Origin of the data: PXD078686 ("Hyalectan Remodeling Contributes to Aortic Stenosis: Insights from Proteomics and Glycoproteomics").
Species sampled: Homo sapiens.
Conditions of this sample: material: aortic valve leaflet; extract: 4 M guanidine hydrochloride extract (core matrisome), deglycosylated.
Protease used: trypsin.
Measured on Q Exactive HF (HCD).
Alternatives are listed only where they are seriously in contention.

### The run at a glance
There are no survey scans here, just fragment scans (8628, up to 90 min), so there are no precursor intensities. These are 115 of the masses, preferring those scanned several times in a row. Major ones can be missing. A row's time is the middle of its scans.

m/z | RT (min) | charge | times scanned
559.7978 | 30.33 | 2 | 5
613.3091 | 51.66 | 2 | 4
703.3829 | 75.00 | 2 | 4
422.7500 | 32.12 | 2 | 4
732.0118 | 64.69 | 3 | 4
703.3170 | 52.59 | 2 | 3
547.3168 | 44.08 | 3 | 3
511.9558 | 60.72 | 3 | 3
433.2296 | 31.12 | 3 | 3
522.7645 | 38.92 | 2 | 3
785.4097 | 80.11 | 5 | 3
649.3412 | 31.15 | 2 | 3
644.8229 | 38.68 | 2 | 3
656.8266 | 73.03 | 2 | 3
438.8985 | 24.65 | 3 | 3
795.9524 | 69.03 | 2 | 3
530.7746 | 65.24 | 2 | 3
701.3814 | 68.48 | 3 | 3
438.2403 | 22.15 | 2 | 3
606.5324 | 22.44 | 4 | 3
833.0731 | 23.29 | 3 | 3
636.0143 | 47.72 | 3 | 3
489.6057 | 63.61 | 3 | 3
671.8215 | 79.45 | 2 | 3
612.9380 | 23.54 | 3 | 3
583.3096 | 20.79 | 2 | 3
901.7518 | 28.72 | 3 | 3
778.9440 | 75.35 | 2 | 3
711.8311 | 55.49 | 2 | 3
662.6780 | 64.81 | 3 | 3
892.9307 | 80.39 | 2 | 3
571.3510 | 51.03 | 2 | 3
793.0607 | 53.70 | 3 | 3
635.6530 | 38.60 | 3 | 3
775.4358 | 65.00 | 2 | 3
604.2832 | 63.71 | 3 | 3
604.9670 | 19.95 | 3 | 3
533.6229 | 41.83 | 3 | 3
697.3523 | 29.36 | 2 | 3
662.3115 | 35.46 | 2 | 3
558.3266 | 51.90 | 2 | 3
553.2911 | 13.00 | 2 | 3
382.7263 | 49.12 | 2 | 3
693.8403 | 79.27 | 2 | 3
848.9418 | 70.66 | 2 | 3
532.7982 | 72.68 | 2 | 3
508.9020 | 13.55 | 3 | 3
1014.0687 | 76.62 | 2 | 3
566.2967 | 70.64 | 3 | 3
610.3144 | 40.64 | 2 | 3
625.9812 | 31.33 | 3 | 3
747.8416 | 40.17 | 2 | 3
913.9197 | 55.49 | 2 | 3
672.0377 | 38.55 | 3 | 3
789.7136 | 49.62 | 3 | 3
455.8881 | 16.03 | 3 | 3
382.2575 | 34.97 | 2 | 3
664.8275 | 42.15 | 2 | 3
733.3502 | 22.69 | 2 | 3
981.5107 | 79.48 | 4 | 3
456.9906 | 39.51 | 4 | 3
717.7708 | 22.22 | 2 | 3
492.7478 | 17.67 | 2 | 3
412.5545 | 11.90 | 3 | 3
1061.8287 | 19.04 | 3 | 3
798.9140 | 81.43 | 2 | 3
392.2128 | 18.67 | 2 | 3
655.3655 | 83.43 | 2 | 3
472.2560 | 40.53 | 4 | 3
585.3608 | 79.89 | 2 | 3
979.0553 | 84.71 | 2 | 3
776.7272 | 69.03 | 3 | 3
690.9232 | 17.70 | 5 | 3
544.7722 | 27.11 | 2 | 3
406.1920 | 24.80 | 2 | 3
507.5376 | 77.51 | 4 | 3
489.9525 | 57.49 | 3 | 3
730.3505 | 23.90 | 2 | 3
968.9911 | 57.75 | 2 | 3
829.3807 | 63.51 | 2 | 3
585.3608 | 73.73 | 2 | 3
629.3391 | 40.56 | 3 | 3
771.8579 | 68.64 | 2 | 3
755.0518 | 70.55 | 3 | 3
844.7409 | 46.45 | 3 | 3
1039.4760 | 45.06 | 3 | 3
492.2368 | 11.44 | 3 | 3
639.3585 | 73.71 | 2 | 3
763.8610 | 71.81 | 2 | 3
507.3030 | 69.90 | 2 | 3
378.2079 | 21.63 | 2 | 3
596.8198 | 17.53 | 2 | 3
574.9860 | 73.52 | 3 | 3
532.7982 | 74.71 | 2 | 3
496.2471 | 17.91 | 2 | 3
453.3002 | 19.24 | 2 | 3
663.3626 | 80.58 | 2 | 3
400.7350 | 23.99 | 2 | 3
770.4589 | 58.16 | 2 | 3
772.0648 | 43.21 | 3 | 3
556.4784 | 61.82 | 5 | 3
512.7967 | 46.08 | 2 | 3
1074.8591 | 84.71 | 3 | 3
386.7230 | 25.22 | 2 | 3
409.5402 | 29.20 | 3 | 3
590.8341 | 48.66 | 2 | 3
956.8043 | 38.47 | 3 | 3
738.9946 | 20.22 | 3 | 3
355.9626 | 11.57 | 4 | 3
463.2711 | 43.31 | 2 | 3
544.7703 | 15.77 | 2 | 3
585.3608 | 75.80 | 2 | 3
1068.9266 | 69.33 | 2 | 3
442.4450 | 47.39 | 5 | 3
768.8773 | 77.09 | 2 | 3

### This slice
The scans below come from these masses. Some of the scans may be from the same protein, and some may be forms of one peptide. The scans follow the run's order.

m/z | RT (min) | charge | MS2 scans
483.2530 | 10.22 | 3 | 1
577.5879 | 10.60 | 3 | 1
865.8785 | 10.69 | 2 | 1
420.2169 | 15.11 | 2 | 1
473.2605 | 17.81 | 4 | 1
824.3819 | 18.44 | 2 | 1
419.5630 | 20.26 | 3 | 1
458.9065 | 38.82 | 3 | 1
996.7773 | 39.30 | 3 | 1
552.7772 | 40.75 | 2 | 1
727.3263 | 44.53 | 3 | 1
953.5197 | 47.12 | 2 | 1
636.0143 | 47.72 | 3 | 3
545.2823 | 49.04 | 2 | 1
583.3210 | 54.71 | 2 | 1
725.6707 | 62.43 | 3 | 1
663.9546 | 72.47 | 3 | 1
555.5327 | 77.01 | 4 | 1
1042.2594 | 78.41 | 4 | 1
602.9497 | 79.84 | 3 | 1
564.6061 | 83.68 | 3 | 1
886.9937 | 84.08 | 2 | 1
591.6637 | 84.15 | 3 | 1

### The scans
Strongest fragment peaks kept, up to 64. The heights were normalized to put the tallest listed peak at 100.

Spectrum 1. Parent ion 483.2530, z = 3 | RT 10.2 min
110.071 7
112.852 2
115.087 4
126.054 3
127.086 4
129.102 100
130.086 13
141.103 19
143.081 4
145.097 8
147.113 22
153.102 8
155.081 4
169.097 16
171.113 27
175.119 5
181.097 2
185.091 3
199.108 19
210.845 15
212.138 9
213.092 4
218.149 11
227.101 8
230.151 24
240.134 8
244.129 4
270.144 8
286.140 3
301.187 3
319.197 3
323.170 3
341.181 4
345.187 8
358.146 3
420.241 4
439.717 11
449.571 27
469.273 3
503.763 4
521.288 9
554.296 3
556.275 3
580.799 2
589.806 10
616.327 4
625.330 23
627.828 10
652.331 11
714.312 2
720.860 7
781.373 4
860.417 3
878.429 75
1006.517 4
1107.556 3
Match: TPAATKPEMTTTAK (0.99)
Fragment matches: y1 at 147.113 | y2 at 218.149 | y3 at 319.197 | y4 at 420.241 | y5 at 521.288 | y6 at 652.331 | y7 at 781.373 | y8 at 878.429 | y8^2 at 439.717 | y9 at 1006.517 | y9^2 at 503.763 | y10 at 1107.556 | y10^2 at 554.296 | y11^2 at 589.806 | y12^2 at 625.330 | y13^3 at 449.571 | b2 at 199.108 | b3 at 270.144 | b4 at 341.181 | y1-H2O at 129.102 | y1-NH3 at 130.086 | y3-H2O at 301.187 | y8-H2O at 860.417 | y11-H2O^2 at 580.799 | y12-H2O^2 at 616.327 | b2-H2O at 181.097 | b4-H2O at 323.170 | b11-H2O^2 at 556.275 | a2 at 171.113 | int. AA-CO at 115.087 | int. PA-CO at 141.103 | int. AA at 143.081 | int. PA at 169.097 | int. TK-H2O at 212.138 | int. PE at 227.101 | int. TK at 230.151 | int. PAA at 240.134 | int. AAT at 244.129 | int. PAATK at 469.273

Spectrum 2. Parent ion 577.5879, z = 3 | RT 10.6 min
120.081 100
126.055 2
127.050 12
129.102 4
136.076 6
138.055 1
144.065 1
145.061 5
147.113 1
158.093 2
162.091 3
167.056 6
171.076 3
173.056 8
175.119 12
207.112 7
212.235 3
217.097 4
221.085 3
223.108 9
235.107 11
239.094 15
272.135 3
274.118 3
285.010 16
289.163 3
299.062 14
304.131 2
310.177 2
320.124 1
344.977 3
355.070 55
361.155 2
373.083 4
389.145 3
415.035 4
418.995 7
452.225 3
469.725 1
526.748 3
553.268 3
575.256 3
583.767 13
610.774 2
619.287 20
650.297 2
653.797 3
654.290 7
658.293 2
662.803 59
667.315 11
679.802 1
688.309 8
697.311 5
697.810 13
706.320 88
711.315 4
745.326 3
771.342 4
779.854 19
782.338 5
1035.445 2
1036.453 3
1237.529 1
Match: GDFSSANNRDNTYNR (0.99)
Fragment matches: y1 at 175.119 | y2 at 289.163 | y3 at 452.225 | y4 at 553.268 | y5 at 667.315 | y6 at 782.338 | y7^2 at 469.725 | y8^2 at 526.748 | y9^2 at 583.767 | y10^2 at 619.287 | y11^2 at 662.803 | y12^2 at 706.320 | y13^2 at 779.854 | b2 at 173.056 | b3 at 320.124 | y1-NH3 at 158.093 | y2-NH3 at 272.135 | y9-NH3^2 at 575.256 | y10-NH3^2 at 610.774 | y11-H2O^2 at 653.797 | y11-NH3^2 at 654.290 | y12-H2O^2 at 697.311 | y12-NH3^2 at 697.810 | y13-NH3^2 at 771.342 | b4-H2O at 389.145 | a2 at 145.061 | int. FS-CO at 207.112 | int. FS-H2O at 217.097 | int. FS at 235.107 | Imm-F at 120.081 | Imm-Y at 136.076

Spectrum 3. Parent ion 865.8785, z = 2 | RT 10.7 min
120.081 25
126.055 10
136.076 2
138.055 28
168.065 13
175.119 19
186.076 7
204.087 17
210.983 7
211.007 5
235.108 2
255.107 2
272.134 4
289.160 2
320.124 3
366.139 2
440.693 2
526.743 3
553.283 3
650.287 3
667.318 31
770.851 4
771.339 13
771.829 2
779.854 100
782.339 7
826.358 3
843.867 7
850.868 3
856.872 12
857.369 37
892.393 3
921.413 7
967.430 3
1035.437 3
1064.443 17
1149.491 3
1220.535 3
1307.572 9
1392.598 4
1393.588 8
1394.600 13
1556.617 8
The same neutral mass as scan 2, in a different charge state and at about the same time. The peaks in common include that scan's b3, y1, y2, y5, y6, y8^2 and y13^2.
Match: GDFSSANNRDNTYNR (0.99)
Fragment matches: y1 at 175.119 | y2 at 289.160 | y4 at 553.283 | y5 at 667.318 | y6 at 782.339 | y8^2 at 526.743 | y13^2 at 779.854 | b3 at 320.124 | b10 at 1064.443 | b14 at 1556.617 | y2-NH3 at 272.134 | y5-NH3 at 650.287 | y7-NH3 at 921.413 | y9-NH3 at 1149.491 | y10-NH3 at 1220.535 | y11-NH3 at 1307.572 | y12-NH3 at 1394.600 | y13-H2O^2 at 770.851 | y13-NH3^2 at 771.339 | prec-H2O^2 at 856.872 | prec-NH3^2 at 857.369 | int. FS at 235.108 | Imm-F at 120.081 | Imm-Y at 136.076

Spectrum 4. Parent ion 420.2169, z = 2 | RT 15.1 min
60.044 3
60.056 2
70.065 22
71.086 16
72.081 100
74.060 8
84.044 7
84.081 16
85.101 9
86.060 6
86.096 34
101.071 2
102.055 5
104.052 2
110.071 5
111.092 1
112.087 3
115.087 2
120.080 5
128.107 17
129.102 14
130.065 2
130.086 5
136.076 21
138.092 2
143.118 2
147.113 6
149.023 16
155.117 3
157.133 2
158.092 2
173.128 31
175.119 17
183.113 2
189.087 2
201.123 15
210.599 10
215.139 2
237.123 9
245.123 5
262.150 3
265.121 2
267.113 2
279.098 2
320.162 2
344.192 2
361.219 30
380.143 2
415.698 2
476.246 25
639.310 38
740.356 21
Match: VTYDVSR (0.99)
Fragment matches: y1 at 175.119 | y2 at 262.150 | y3 at 361.219 | y4 at 476.246 | y5 at 639.310 | y5^2 at 320.162 | y6 at 740.356 | b2 at 201.123 | y1-NH3 at 158.092 | y2-NH3 at 245.123 | y3-NH3 at 344.192 | b2-H2O at 183.113 | a2 at 173.128 | int. TY-CO at 237.123 | int. TY at 265.121 | int. YD at 279.098 | int. TYD at 380.143 | Imm-S at 60.044 | Imm-V at 72.081 | Imm-T at 74.060 | Imm-R-NH3 at 112.087 | Imm-Y at 136.076

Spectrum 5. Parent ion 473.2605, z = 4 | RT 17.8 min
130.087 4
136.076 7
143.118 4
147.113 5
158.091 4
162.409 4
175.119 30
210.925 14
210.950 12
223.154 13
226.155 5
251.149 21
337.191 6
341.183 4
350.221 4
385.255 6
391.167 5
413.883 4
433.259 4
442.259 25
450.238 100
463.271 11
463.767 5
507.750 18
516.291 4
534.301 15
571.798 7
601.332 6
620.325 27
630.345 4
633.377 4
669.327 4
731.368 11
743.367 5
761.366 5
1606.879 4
Match: HLVTTVPKDPEAAEARR (0.99)
Fragment matches: y1 at 175.119 | y6^2 at 337.191 | y8^2 at 450.238 | y9^2 at 507.750 | y10^2 at 571.798 | y11^2 at 620.325 | y11^3 at 413.883 | b2 at 251.149 | b3 at 350.221 | y1-NH3 at 158.091 | b4-H2O at 433.259 | b5-H2O at 534.301 | b6-H2O at 633.377 | a2 at 223.154 | int. PK at 226.155 | int. PKD at 341.183

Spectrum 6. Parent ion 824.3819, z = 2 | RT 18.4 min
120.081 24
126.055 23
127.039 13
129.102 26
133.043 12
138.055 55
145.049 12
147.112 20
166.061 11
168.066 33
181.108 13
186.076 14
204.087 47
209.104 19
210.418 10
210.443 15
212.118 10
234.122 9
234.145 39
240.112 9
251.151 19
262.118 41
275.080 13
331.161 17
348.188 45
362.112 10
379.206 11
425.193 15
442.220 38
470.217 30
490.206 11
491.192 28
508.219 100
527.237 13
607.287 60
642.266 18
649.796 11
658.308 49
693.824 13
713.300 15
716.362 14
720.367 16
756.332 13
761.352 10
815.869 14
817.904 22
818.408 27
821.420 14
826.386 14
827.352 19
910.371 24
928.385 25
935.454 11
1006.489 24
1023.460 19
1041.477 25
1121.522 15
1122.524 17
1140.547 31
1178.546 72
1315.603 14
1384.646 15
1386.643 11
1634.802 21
Match: FNAHGDANTIVC(+57.02)NSK (0.99)
Fragment matches: y1 at 147.112 | y2 at 234.145 | y3 at 348.188 | y4 at 508.219 | y5 at 607.287 | y6 at 720.367 | y7 at 821.420 | y8 at 935.454 | y9 at 1006.489 | y10 at 1121.522 | y11 at 1178.546 | y12 at 1315.603 | y12^2 at 658.308 | y13 at 1386.643 | y13^2 at 693.824 | b2 at 262.118 | b4 at 470.217 | b5 at 527.237 | b6 at 642.266 | b7 at 713.300 | b8 at 827.352 | b9 at 928.385 | b10 at 1041.477 | b11 at 1140.547 | y1-H2O at 129.102 | y3-NH3 at 331.161 | y4-H2O at 490.206 | y4-NH3 at 491.192 | y12-NH3^2 at 649.796 | b9-H2O at 910.371 | b10-H2O at 1023.460 | b11-H2O at 1122.524 | a2 at 234.122 | a4 at 442.220 | prec-NH3^2 at 815.869 | int. AH-CO at 181.108 | int. AH at 209.104 | int. C(+57.02)N at 275.080 | int. C(+57.02)NS at 362.112 | Imm-F at 120.081 | Imm-C(cam) at 133.043

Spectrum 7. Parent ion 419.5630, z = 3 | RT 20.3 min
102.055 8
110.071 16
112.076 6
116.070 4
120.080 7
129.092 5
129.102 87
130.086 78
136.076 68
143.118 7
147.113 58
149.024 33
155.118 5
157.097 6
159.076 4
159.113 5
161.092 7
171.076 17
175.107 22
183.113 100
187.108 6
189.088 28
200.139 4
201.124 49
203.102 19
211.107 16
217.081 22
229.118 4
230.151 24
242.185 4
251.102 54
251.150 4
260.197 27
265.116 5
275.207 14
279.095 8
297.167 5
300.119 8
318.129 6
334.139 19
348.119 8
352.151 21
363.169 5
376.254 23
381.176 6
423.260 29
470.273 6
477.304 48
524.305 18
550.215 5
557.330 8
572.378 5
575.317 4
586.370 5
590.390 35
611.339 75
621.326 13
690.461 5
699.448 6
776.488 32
Match: TTDYSVLTTKK (0.99)
Fragment matches: y1 at 147.113 | y2 at 275.207 | y3 at 376.254 | y4 at 477.304 | y5 at 590.390 | y7 at 776.488 | y8^2 at 470.273 | b2 at 203.102 | b3 at 318.129 | y1-H2O at 129.102 | y1-NH3 at 130.086 | y4-H2O^2 at 230.151 | y5-H2O at 572.378 | b3-H2O at 300.119 | b5-H2O at 550.215 | a2 at 175.107 | Imm-Y at 136.076

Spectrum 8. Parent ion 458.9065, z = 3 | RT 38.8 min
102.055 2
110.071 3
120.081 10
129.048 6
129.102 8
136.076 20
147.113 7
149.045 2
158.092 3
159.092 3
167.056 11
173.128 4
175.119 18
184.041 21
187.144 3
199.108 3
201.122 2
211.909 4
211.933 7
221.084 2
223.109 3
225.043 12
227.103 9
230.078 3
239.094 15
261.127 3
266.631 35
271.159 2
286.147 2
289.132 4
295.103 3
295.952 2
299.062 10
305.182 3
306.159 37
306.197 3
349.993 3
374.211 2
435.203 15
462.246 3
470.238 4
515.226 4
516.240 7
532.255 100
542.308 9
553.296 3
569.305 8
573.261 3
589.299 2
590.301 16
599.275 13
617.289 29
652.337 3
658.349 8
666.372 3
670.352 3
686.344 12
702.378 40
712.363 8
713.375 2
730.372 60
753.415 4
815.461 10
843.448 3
Match: ERTETLIPEMR (0.99)
Fragment matches: y1 at 175.119 | y2 at 306.159 | y3 at 435.203 | y4 at 532.255 | y4^2 at 266.631 | b4 at 516.240 | b5 at 617.289 | b6 at 730.372 | y1-NH3 at 158.092 | y2-NH3 at 289.132 | y4-NH3 at 515.226 | b5-H2O at 599.275 | b6-H2O at 712.363 | b8-NH3^2 at 462.246 | a1 at 102.055 | a6 at 702.378 | int. PE-CO at 199.108 | int. PE at 227.103

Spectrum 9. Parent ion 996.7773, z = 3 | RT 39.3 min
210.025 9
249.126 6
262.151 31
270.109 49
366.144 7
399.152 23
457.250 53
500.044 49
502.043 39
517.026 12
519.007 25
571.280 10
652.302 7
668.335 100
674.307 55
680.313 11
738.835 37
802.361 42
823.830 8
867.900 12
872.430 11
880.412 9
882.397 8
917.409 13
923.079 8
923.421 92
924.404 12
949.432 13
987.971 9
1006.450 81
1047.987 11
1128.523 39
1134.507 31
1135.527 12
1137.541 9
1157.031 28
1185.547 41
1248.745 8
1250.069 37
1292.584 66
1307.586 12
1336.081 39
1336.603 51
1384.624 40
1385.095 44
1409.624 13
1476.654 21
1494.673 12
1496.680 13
Match: GYPGDEGGPGERGPPGVN(+0.98)GTQGFQGC(+57.02)PGQR as its M+2 isotope (0.60)
Fragment matches: y4 at 457.250 | y6 at 674.307 | y7 at 802.361 | y8 at 949.432 | y9 at 1006.450 | y10 at 1134.507 | y12 at 1292.584 | b24^2 at 1157.031 | int. PGD at 270.109 | int. PGDE at 399.152

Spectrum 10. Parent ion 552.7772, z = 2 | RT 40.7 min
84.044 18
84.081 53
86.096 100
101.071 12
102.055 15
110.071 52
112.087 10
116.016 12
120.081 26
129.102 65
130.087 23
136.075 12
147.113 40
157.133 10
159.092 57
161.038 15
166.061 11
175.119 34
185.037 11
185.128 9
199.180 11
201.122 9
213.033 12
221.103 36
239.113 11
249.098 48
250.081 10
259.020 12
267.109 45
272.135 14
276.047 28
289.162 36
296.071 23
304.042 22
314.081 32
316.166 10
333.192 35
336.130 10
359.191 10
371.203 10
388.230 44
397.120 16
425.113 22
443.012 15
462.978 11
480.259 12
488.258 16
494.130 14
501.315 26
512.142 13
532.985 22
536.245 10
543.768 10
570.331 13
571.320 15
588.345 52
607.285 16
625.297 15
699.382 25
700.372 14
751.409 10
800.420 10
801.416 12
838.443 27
Match: EHSSLAFWK (0.99)
Fragment matches: y1 at 147.113 | y2 at 333.192 | y3 at 480.259 | y6 at 751.409 | y7 at 838.443 | y8^2 at 488.258 | b2 at 267.109 | b6 at 625.297 | y1-H2O at 129.102 | y1-NH3 at 130.087 | y2-NH3 at 316.166 | b2-H2O at 249.098 | b3-H2O at 336.130 | b5-H2O at 536.245 | b6-H2O at 607.285 | a1 at 102.055 | a2 at 239.113 | prec-H2O^2 at 543.768 | int. LA-CO at 157.133 | int. LA at 185.128 | int. SL at 201.122 | int. SSLA at 359.191 | Imm-E-H2O at 84.044 | Imm-K-NH3 at 84.081 | Imm-L/I at 86.096 | Imm-H at 110.071 | Imm-F at 120.081 | Imm-W at 159.092

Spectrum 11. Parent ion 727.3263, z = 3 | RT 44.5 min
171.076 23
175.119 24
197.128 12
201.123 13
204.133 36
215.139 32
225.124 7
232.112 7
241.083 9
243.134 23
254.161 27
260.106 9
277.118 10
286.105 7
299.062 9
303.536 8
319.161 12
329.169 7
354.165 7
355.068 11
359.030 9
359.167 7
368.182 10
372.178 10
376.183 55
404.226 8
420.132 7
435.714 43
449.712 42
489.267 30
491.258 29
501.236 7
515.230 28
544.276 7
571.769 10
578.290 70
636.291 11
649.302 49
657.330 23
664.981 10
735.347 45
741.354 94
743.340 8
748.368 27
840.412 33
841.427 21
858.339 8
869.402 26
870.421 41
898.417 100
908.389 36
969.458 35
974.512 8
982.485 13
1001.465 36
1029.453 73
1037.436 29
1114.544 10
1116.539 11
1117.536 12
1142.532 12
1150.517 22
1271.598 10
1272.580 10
Match: EEEGTTGTASTFEVYSSTQR (0.90)
Fragment matches: y1 at 175.119 | y3 at 404.226 | y4 at 491.258 | y5 at 578.290 | y6 at 741.354 | y8 at 969.458 | y9 at 1116.539 | b2-H2O at 241.083 | y9 iso1 at 1117.536

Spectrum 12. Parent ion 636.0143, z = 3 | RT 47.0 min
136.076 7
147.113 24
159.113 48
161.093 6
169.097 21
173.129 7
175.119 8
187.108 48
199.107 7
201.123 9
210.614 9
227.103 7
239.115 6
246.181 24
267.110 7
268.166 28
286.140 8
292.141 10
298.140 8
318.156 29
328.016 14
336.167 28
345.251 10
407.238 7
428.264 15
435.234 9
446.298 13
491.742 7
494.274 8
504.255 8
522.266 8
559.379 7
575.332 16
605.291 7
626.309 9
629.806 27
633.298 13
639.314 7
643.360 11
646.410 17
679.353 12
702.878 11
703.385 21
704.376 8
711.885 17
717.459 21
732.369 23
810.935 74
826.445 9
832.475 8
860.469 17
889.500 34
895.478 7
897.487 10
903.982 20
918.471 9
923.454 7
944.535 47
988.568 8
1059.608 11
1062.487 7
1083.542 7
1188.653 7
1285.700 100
Match: VSVPTHPEAVGDASLTVVK (0.99)
Fragment matches: y1 at 147.113 | y2 at 246.181 | y3 at 345.251 | y3^2 at 173.129 | y4 at 446.298 | y5 at 559.379 | y6 at 646.410 | y7 at 717.459 | y8 at 832.475 | y9 at 889.500 | y10 at 988.568 | y11 at 1059.608 | y12 at 1188.653 | y13 at 1285.700 | y13^2 at 643.360 | y14^2 at 711.885 | y16^2 at 810.935 | y17^2 at 860.469 | y18^2 at 903.982 | b2 at 187.108 | b9 at 918.471 | y14-H2O^2 at 702.878 | y18-NH3^2 at 895.478 | b2-H2O at 169.097 | b3-H2O at 268.166 | a2 at 159.113 | int. PT at 199.107 | int. SL at 201.123 | int. PE at 227.103 | int. TH at 239.115 | int. PEA at 298.140 | int. PTH-H2O at 318.156 | int. PTH at 336.167 | int. VPTH at 435.234 | int. PTHPEA at 633.298

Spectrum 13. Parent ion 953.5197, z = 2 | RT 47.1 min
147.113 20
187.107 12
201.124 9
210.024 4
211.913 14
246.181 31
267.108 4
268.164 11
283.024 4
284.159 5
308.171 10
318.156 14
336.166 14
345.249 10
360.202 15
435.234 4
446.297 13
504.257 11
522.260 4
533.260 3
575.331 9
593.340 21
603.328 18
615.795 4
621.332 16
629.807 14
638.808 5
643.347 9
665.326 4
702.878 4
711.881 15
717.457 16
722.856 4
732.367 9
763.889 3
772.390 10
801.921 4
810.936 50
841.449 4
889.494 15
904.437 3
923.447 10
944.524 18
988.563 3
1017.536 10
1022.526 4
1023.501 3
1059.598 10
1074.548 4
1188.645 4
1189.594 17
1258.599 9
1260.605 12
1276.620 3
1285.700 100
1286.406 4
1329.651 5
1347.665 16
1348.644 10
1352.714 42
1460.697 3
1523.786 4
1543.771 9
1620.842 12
The same neutral mass as scan 12, in a different charge state and at about the same time. Shared peaks include that scan's y9, y10, y11, y12, y13, y13^2, y14^2 and y16^2.
Match: VSVPTHPEAVGDASLTVVK (0.99)
Fragment matches: y1 at 147.113 | y2 at 246.181 | y3 at 345.249 | y4 at 446.297 | y7 at 717.457 | y9 at 889.494 | y10 at 988.563 | y11 at 1059.598 | y12 at 1188.645 | y13 at 1285.700 | y13^2 at 643.347 | y14^2 at 711.881 | y15 at 1523.786 | y16 at 1620.842 | y16^2 at 810.936 | b2 at 187.107 | b6 at 621.332 | b10 at 1017.536 | b11 at 1074.548 | b12 at 1189.594 | b13 at 1260.605 | b14 at 1347.665 | y14-H2O^2 at 702.878 | y16-H2O^2 at 801.921 | b3-H2O at 268.164 | b6-H2O at 603.328 | b14-H2O at 1329.651 | b14-H2O^2 at 665.326 | b16-H2O at 1543.771 | b16-H2O^2 at 772.390 | a6 at 593.340 | prec-H2O^2 at 944.524 | int. SL at 201.124 | int. SVP at 284.159 | int. PTH-H2O at 318.156 | int. PTH at 336.166 | int. VPTH at 435.234

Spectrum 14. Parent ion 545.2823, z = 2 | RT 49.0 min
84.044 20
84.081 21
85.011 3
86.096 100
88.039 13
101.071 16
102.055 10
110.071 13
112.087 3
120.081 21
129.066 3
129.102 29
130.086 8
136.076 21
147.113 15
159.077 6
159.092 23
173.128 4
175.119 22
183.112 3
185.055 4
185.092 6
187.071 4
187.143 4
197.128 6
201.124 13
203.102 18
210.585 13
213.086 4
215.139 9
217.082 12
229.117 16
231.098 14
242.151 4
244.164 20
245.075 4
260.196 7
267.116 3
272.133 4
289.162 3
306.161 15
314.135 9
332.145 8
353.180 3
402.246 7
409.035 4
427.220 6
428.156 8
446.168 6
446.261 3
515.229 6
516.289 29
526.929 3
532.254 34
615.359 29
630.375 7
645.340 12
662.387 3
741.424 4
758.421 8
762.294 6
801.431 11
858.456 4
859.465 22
Relative to scan 8, this peptide measures about 285.15 Da lighter. Recurring here: scan 8's y1, y2 and y4. Moved by the same mass: that scan's b4 to 231.098 (b2 here), b5 to 332.145 (b3 here).
Match: TETLIPEMR (0.99)
Fragment matches: y1 at 175.119 | y2 at 306.161 | y4 at 532.254 | y5 at 645.340 | y6 at 758.421 | y7 at 859.465 | b2 at 231.098 | b3 at 332.145 | y4-NH3 at 515.229 | b2-H2O at 213.086 | b3-H2O at 314.135 | b4-H2O at 427.220 | a2 at 203.102 | Imm-E-H2O at 84.044 | Imm-L/I at 86.096 | Imm-E at 102.055 | Imm-R-NH3 at 112.087

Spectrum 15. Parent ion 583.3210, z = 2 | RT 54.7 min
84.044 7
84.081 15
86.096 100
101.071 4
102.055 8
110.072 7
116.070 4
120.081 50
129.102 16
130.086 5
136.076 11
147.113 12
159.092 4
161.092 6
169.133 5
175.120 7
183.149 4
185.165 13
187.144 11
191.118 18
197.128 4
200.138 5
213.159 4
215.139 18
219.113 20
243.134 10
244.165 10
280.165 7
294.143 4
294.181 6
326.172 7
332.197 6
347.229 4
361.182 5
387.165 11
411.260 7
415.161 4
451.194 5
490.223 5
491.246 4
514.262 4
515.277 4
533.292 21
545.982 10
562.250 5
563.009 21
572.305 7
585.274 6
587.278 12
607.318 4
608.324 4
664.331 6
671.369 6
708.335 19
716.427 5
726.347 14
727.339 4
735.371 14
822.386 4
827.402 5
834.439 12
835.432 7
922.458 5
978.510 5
Match: AFIVAMPTTSK (0.99)
Fragment matches: y1 at 147.113 | y5 at 533.292 | y6 at 664.331 | y7 at 735.371 | y8 at 834.439 | b2 at 219.113 | b3 at 332.197 | y1-H2O at 129.102 | y1-NH3 at 130.086 | y5-H2O at 515.277 | a2 at 191.118 | int. IV-CO at 185.165 | int. IV at 213.159 | Imm-K-NH3 at 84.081 | Imm-L/I at 86.096 | Imm-F at 120.081

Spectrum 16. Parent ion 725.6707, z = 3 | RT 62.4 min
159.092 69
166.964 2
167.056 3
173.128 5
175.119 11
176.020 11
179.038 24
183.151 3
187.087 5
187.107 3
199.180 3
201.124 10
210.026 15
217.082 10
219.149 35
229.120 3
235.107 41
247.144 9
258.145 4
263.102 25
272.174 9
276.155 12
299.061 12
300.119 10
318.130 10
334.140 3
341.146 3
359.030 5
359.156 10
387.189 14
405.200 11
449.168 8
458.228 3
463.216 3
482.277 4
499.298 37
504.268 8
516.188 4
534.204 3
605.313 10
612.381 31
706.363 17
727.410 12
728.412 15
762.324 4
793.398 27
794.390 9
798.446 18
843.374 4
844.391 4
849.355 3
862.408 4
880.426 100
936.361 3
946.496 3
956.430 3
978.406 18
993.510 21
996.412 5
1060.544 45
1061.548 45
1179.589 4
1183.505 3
Match: FVSETDTSEWISSTTVEEK (0.99)
Fragment matches: y2 at 276.155 | y3 at 405.200 | y4 at 504.268 | y5 at 605.313 | y6 at 706.363 | y7 at 793.398 | y8 at 880.426 | y9 at 993.510 | y10 at 1179.589 | b2 at 247.144 | b4 at 463.216 | b9 at 996.412 | y2-H2O at 258.145 | y3-H2O at 387.189 | y8-H2O at 862.408 | y17-NH3^2 at 956.430 | b7-H2O at 762.324 | b8-H2O at 849.355 | b9-H2O at 978.406 | a2 at 219.149 | int. IS-CO at 173.128 | int. VS at 187.107 | int. IS at 201.124 | int. SE at 217.082 | int. VE at 229.120 | int. SET-H2O at 300.119 | int. SET at 318.130 | Imm-W at 159.092

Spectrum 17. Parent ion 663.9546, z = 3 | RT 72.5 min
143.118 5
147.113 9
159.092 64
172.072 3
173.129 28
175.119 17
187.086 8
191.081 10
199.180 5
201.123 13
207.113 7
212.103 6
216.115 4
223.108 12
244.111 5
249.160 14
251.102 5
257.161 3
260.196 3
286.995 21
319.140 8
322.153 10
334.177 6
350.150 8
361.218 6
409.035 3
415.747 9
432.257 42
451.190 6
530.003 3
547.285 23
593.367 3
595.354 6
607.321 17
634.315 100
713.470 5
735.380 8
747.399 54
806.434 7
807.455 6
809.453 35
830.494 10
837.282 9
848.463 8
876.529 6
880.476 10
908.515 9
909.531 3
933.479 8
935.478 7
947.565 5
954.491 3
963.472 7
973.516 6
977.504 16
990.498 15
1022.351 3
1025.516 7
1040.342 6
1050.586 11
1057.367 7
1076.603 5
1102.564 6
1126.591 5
Match: NGFDQC(+57.02)DYGWLSDASVR (0.99)
Fragment matches: y1 at 175.119 | y3 at 361.218 | y4 at 432.257 | y5 at 547.285 | y6 at 634.315 | y7 at 747.399 | y8 at 933.479 | y9 at 990.498 | b2 at 172.072 | b3 at 319.140 | b7 at 837.282 | b9 at 1057.367 | y2-NH3 at 257.161 | b9-NH3 at 1040.342 | int. LS-CO at 173.129 | int. LS at 201.123 | Imm-W at 159.092

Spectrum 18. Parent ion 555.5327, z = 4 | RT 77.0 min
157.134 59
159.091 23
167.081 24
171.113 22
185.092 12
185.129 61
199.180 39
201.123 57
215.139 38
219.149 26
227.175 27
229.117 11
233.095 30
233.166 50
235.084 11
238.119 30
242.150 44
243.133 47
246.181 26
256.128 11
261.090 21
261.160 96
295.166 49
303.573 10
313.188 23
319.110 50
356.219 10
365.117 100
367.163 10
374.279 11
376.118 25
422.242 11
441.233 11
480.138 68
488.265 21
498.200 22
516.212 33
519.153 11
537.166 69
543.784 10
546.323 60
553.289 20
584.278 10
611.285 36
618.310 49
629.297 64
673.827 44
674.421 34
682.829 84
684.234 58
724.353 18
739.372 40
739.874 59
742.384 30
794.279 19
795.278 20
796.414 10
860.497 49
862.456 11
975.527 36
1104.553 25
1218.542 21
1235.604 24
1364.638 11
Match: MGPTELLIEMEDWKGDKVK (0.99)
Fragment matches: y2 at 246.181 | y3 at 374.279 | y5 at 546.323 | y6 at 674.421 | y7 at 860.497 | y8 at 975.527 | y8^2 at 488.265 | y9 at 1104.553 | y10 at 1235.604 | y10^2 at 618.310 | y11 at 1364.638 | y11^2 at 682.829 | y12^2 at 739.372 | b5 at 516.212 | b6 at 629.297 | b7 at 742.384 | y7-NH3^2 at 422.242 | y9-H2O^2 at 543.784 | y11-H2O^2 at 673.827 | b5-H2O at 498.200 | b6-H2O at 611.285 | int. GPT-H2O at 238.119 | int. GPT at 256.128 | int. ELL at 356.219 | int. MED at 376.118 | int. PTEL at 441.233 | Imm-W at 159.091 | y12^2 iso1 at 739.874

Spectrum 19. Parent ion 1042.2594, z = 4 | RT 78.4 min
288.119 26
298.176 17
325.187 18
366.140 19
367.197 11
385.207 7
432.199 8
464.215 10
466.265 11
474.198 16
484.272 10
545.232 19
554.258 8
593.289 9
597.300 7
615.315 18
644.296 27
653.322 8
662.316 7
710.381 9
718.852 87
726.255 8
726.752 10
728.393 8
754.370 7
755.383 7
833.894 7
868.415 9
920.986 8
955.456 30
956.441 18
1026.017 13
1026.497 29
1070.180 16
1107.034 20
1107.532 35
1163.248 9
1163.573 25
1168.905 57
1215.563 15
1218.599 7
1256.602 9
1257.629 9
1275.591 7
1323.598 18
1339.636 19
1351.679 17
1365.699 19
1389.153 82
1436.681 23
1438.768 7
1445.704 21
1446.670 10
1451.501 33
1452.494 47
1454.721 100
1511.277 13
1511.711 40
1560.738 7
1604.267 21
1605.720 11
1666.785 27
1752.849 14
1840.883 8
Match: AVTADGFPTVSVMLPLHSEQN(+0.98)KSSPDPTSTLSNTVSYER as its M+2 isotope (0.55) / AVTADGFPTVSVMLPLHSEQNKSSPDPTSTLSNTVSYER as its M+3 isotope (0.20) / AVTADGFPTVSVMLPLHSEQ(+0.98)NKSSPDPTSTLSNTVSYER as its M+2 isotope (0.15)
Deamidation and a 13C precursor both add about 1 Da.
Fragment matches, taking the likeliest candidate: y4 at 554.258 | y5 at 653.322 | y6 at 754.370 | y7 at 868.415 | y8 at 955.456 | y11 at 1256.602 | y13 at 1454.721 | y15 at 1666.785 | y15^2 at 833.894 | y17 at 1840.883 | y24^2 at 1339.636 | b7 at 662.316 | y13-H2O at 1436.681 | y13-H2O^2 at 718.852 | b4-H2O at 325.187 | b7-H2O at 644.296 | b28-H2O^2 at 1445.704 | int. TAD at 288.119 | int. PTV at 298.176 | int. PTVS at 385.207 | int. PTVSVM at 615.315

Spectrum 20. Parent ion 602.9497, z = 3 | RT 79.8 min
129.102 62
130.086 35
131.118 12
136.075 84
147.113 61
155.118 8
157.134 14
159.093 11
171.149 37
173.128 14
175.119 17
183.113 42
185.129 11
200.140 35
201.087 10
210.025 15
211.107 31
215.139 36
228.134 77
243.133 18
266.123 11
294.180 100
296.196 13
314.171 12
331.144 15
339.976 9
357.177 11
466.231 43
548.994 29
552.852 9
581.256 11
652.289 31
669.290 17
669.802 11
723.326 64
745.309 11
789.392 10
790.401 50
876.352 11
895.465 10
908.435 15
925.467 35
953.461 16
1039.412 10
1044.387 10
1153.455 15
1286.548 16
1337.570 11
Match: unidentified

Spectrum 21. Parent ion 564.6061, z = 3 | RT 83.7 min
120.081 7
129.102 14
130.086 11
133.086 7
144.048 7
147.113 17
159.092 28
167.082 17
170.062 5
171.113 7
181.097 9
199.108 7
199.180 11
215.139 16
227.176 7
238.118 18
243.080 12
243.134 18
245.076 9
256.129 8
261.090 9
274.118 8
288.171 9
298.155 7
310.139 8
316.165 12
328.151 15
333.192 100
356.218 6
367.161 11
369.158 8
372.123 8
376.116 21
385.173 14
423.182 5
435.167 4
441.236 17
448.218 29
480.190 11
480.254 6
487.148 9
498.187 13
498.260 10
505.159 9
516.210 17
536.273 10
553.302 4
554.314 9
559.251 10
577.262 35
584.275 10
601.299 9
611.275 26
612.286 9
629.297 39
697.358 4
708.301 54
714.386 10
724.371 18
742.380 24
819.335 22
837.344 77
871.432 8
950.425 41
Against scan 18, this peptide measures about 527.31 Da lighter. Recurring here: scan 18's b5, b6 and b7. Shifted by that mass: that scan's y6 to 147.113 (y1 here), y7 to 333.192 (y2 here), y8 to 448.218 (y3 here), y9 to 577.262 (y4 here), y10 to 708.301 (y5 here).
Match: MGPTELLIEMEDWK (0.99)
Fragment matches: y1 at 147.113 | y2 at 333.192 | y3 at 448.218 | y4 at 577.262 | y5 at 708.301 | y6 at 837.344 | y7 at 950.425 | b5 at 516.210 | b6 at 629.297 | b7 at 742.380 | y1-H2O at 129.102 | y1-NH3 at 130.086 | y2-NH3 at 316.165 | y4-H2O at 559.251 | y6-H2O at 819.335 | b4-H2O at 369.158 | b7-H2O at 724.371 | a6 at 601.299 | a7 at 714.386 | int. PT-CO at 171.113 | int. PT-H2O at 181.097 | int. PT at 199.108 | int. LL-CO at 199.180 | int. EL-CO at 215.139 | int. LL at 227.176 | int. GPT-H2O at 238.118 | int. EM-H2O at 243.080 | int. EL at 243.134 | int. ED at 245.076 | int. GPT at 256.129 | int. EM at 261.090 | int. PTE-H2O at 310.139 | int. PTE at 328.151 | int. ELL at 356.218 | int. MED at 376.116 | int. GPTE at 385.173 | int. PTEL at 441.236 | int. EMED at 505.159 | int. PTELL at 554.314 | Imm-W at 159.092

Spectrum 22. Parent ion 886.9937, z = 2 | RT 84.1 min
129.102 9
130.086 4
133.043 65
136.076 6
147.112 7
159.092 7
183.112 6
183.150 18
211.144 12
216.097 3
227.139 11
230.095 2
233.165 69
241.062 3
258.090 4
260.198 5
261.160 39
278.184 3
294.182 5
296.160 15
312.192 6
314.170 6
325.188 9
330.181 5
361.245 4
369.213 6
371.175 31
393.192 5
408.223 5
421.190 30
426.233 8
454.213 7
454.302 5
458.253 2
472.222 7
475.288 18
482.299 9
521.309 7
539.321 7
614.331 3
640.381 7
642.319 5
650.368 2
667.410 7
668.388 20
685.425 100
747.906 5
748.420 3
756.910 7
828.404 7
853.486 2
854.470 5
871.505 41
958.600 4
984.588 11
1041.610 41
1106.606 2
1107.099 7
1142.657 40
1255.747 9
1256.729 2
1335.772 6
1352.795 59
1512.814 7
Match: FIC(+57.02)PLTGLWPINTLK (0.99)
Fragment matches: y1 at 147.112 | y2 at 260.198 | y3 at 361.245 | y4 at 475.288 | y6 at 685.425 | y7 at 871.505 | y8 at 984.588 | y9 at 1041.610 | y9^2 at 521.309 | y10 at 1142.657 | y11 at 1255.747 | y12 at 1352.795 | y13 at 1512.814 | y13^2 at 756.910 | b2 at 261.160 | b3 at 421.190 | y1-H2O at 129.102 | y1-NH3 at 130.086 | y6-H2O at 667.410 | y7-H2O at 853.486 | y7-NH3 at 854.470 | y12-NH3 at 1335.772 | y13-H2O^2 at 747.906 | a2 at 233.165 | a3 at 393.192 | int. PL-CO at 183.150 | int. PL at 211.144 | int. NT at 216.097 | int. C(+57.02)P-CO at 230.095 | int. C(+57.02)P at 258.090 | int. PLT-H2O at 294.182 | int. PLT at 312.192 | int. PIN at 325.188 | int. PLTG at 369.213 | int. IC(+57.02)P at 371.175 | int. PINT at 426.233 | int. C(+57.02)PLT at 472.222 | int. PLTGL at 482.299 | int. PINTL at 539.321 | Imm-C(cam) at 133.043 | Imm-W at 159.092

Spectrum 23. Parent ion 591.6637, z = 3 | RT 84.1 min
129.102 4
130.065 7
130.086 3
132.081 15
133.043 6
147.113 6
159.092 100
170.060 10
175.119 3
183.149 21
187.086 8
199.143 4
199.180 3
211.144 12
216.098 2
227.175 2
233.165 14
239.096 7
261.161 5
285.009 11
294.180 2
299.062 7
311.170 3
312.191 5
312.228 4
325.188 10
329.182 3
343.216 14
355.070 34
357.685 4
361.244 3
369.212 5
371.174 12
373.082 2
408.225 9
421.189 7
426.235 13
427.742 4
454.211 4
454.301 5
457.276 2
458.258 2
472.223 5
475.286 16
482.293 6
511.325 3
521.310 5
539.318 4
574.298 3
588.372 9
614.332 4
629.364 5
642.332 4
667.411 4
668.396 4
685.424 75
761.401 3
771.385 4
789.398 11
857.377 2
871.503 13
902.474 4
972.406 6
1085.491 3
Same neutral mass as scan 22, in a different charge state and at about the same time. Shared peaks include that scan's b2, b3, y1, y3, y4, y6, y7 and y9^2.
Match: FIC(+57.02)PLTGLWPINTLK (0.99)
Fragment matches: y1 at 147.113 | y3 at 361.244 | y4 at 475.286 | y5 at 588.372 | y6 at 685.424 | y6^2 at 343.216 | y7 at 871.503 | y9^2 at 521.310 | b2 at 261.161 | b3 at 421.189 | b7 at 789.398 | b8 at 902.474 | y1-H2O at 129.102 | y1-NH3 at 130.086 | y4-H2O at 457.276 | y4-NH3 at 458.258 | y6-H2O at 667.411 | y6-NH3 at 668.396 | y7-NH3^2 at 427.742 | b7-H2O at 771.385 | a2 at 233.165 | a7 at 761.401 | int. PL-CO at 183.149 | int. PL at 211.144 | int. NT at 216.098 | int. PLT-H2O at 294.180 | int. INT-H2O at 311.170 | int. PLT at 312.191 | int. PIN at 325.188 | int. INT at 329.182 | int. PLTG at 369.212 | int. IC(+57.02)P at 371.174 | int. PINT at 426.235 | int. C(+57.02)PLT at 472.223 | int. PINTL at 539.318 | Imm-C(cam) at 133.043 | Imm-W at 159.092

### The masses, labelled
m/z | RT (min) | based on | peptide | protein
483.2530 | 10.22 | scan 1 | TPAATKPEMTTTAK | PRG4
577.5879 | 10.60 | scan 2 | GDFSSANNRDNTYNR | FGA
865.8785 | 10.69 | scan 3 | GDFSSANNRDNTYNR | FGA
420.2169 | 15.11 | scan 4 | VTYDVSR | ITIH1
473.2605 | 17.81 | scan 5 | HLVTTVPKDPEAAEARR | VCAN
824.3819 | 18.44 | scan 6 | FNAHGDANTIVC(+57.02)NSK | LGALS1
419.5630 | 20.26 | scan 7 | TTDYSVLTTKK | VCAN
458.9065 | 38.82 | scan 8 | ERTETLIPEMR | VCAN
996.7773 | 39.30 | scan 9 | GYPGDEGGPGERGPPGVN(+0.98)GTQGFQGC(+57.02)PGQR as its M+2 isotope (uncertain) | COL6A3, if the peptide is right
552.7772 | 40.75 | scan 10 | EHSSLAFWK | APOH
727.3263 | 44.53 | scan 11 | EEEGTTGTASTFEVYSSTQR | VCAN
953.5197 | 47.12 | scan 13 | VSVPTHPEAVGDASLTVVK | VCAN
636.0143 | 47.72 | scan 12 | VSVPTHPEAVGDASLTVVK | VCAN
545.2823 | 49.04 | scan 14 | TETLIPEMR | VCAN
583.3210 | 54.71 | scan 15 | AFIVAMPTTSK | FNDC1
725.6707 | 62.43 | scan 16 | FVSETDTSEWISSTTVEEK | VCAN
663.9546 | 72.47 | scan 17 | NGFDQC(+57.02)DYGWLSDASVR | VCAN
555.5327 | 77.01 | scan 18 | MGPTELLIEMEDWKGDKVK | FGB
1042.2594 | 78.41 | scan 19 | AVTADGFPTVSVMLPLHSEQN(+0.98)KSSPDPTSTLSNTVSYER as its M+2 isotope (uncertain) | VCAN
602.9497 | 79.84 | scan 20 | unknown | -
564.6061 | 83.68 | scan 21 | MGPTELLIEMEDWK | FGB
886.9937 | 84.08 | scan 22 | FIC(+57.02)PLTGLWPINTLK | APOH
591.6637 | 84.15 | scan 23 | FIC(+57.02)PLTGLWPINTLK | APOH

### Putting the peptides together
- Scans 5, 7, 8, 11, 12, 13, 14, 16, 17 and 19: 9 peptides of Versican core protein (VCAN, P13611). These scans cover residues 101-119, 289-305, 685-695, 1415-1431, 1705-1723, 1727-1746, 2152-2162 and 2476-2514 of its 3396 residues.
- Scans 10, 22 and 23: 2 peptides of Beta-2-glycoprotein 1 (APOH, P02749). These scans cover residues 64-78 and 328-336 of its 345 residues.
- Scans 18 and 21: 2 peptides of Fibrinogen beta chain (FGB, P02675). These scans cover residues 335-353 of its 491 residues.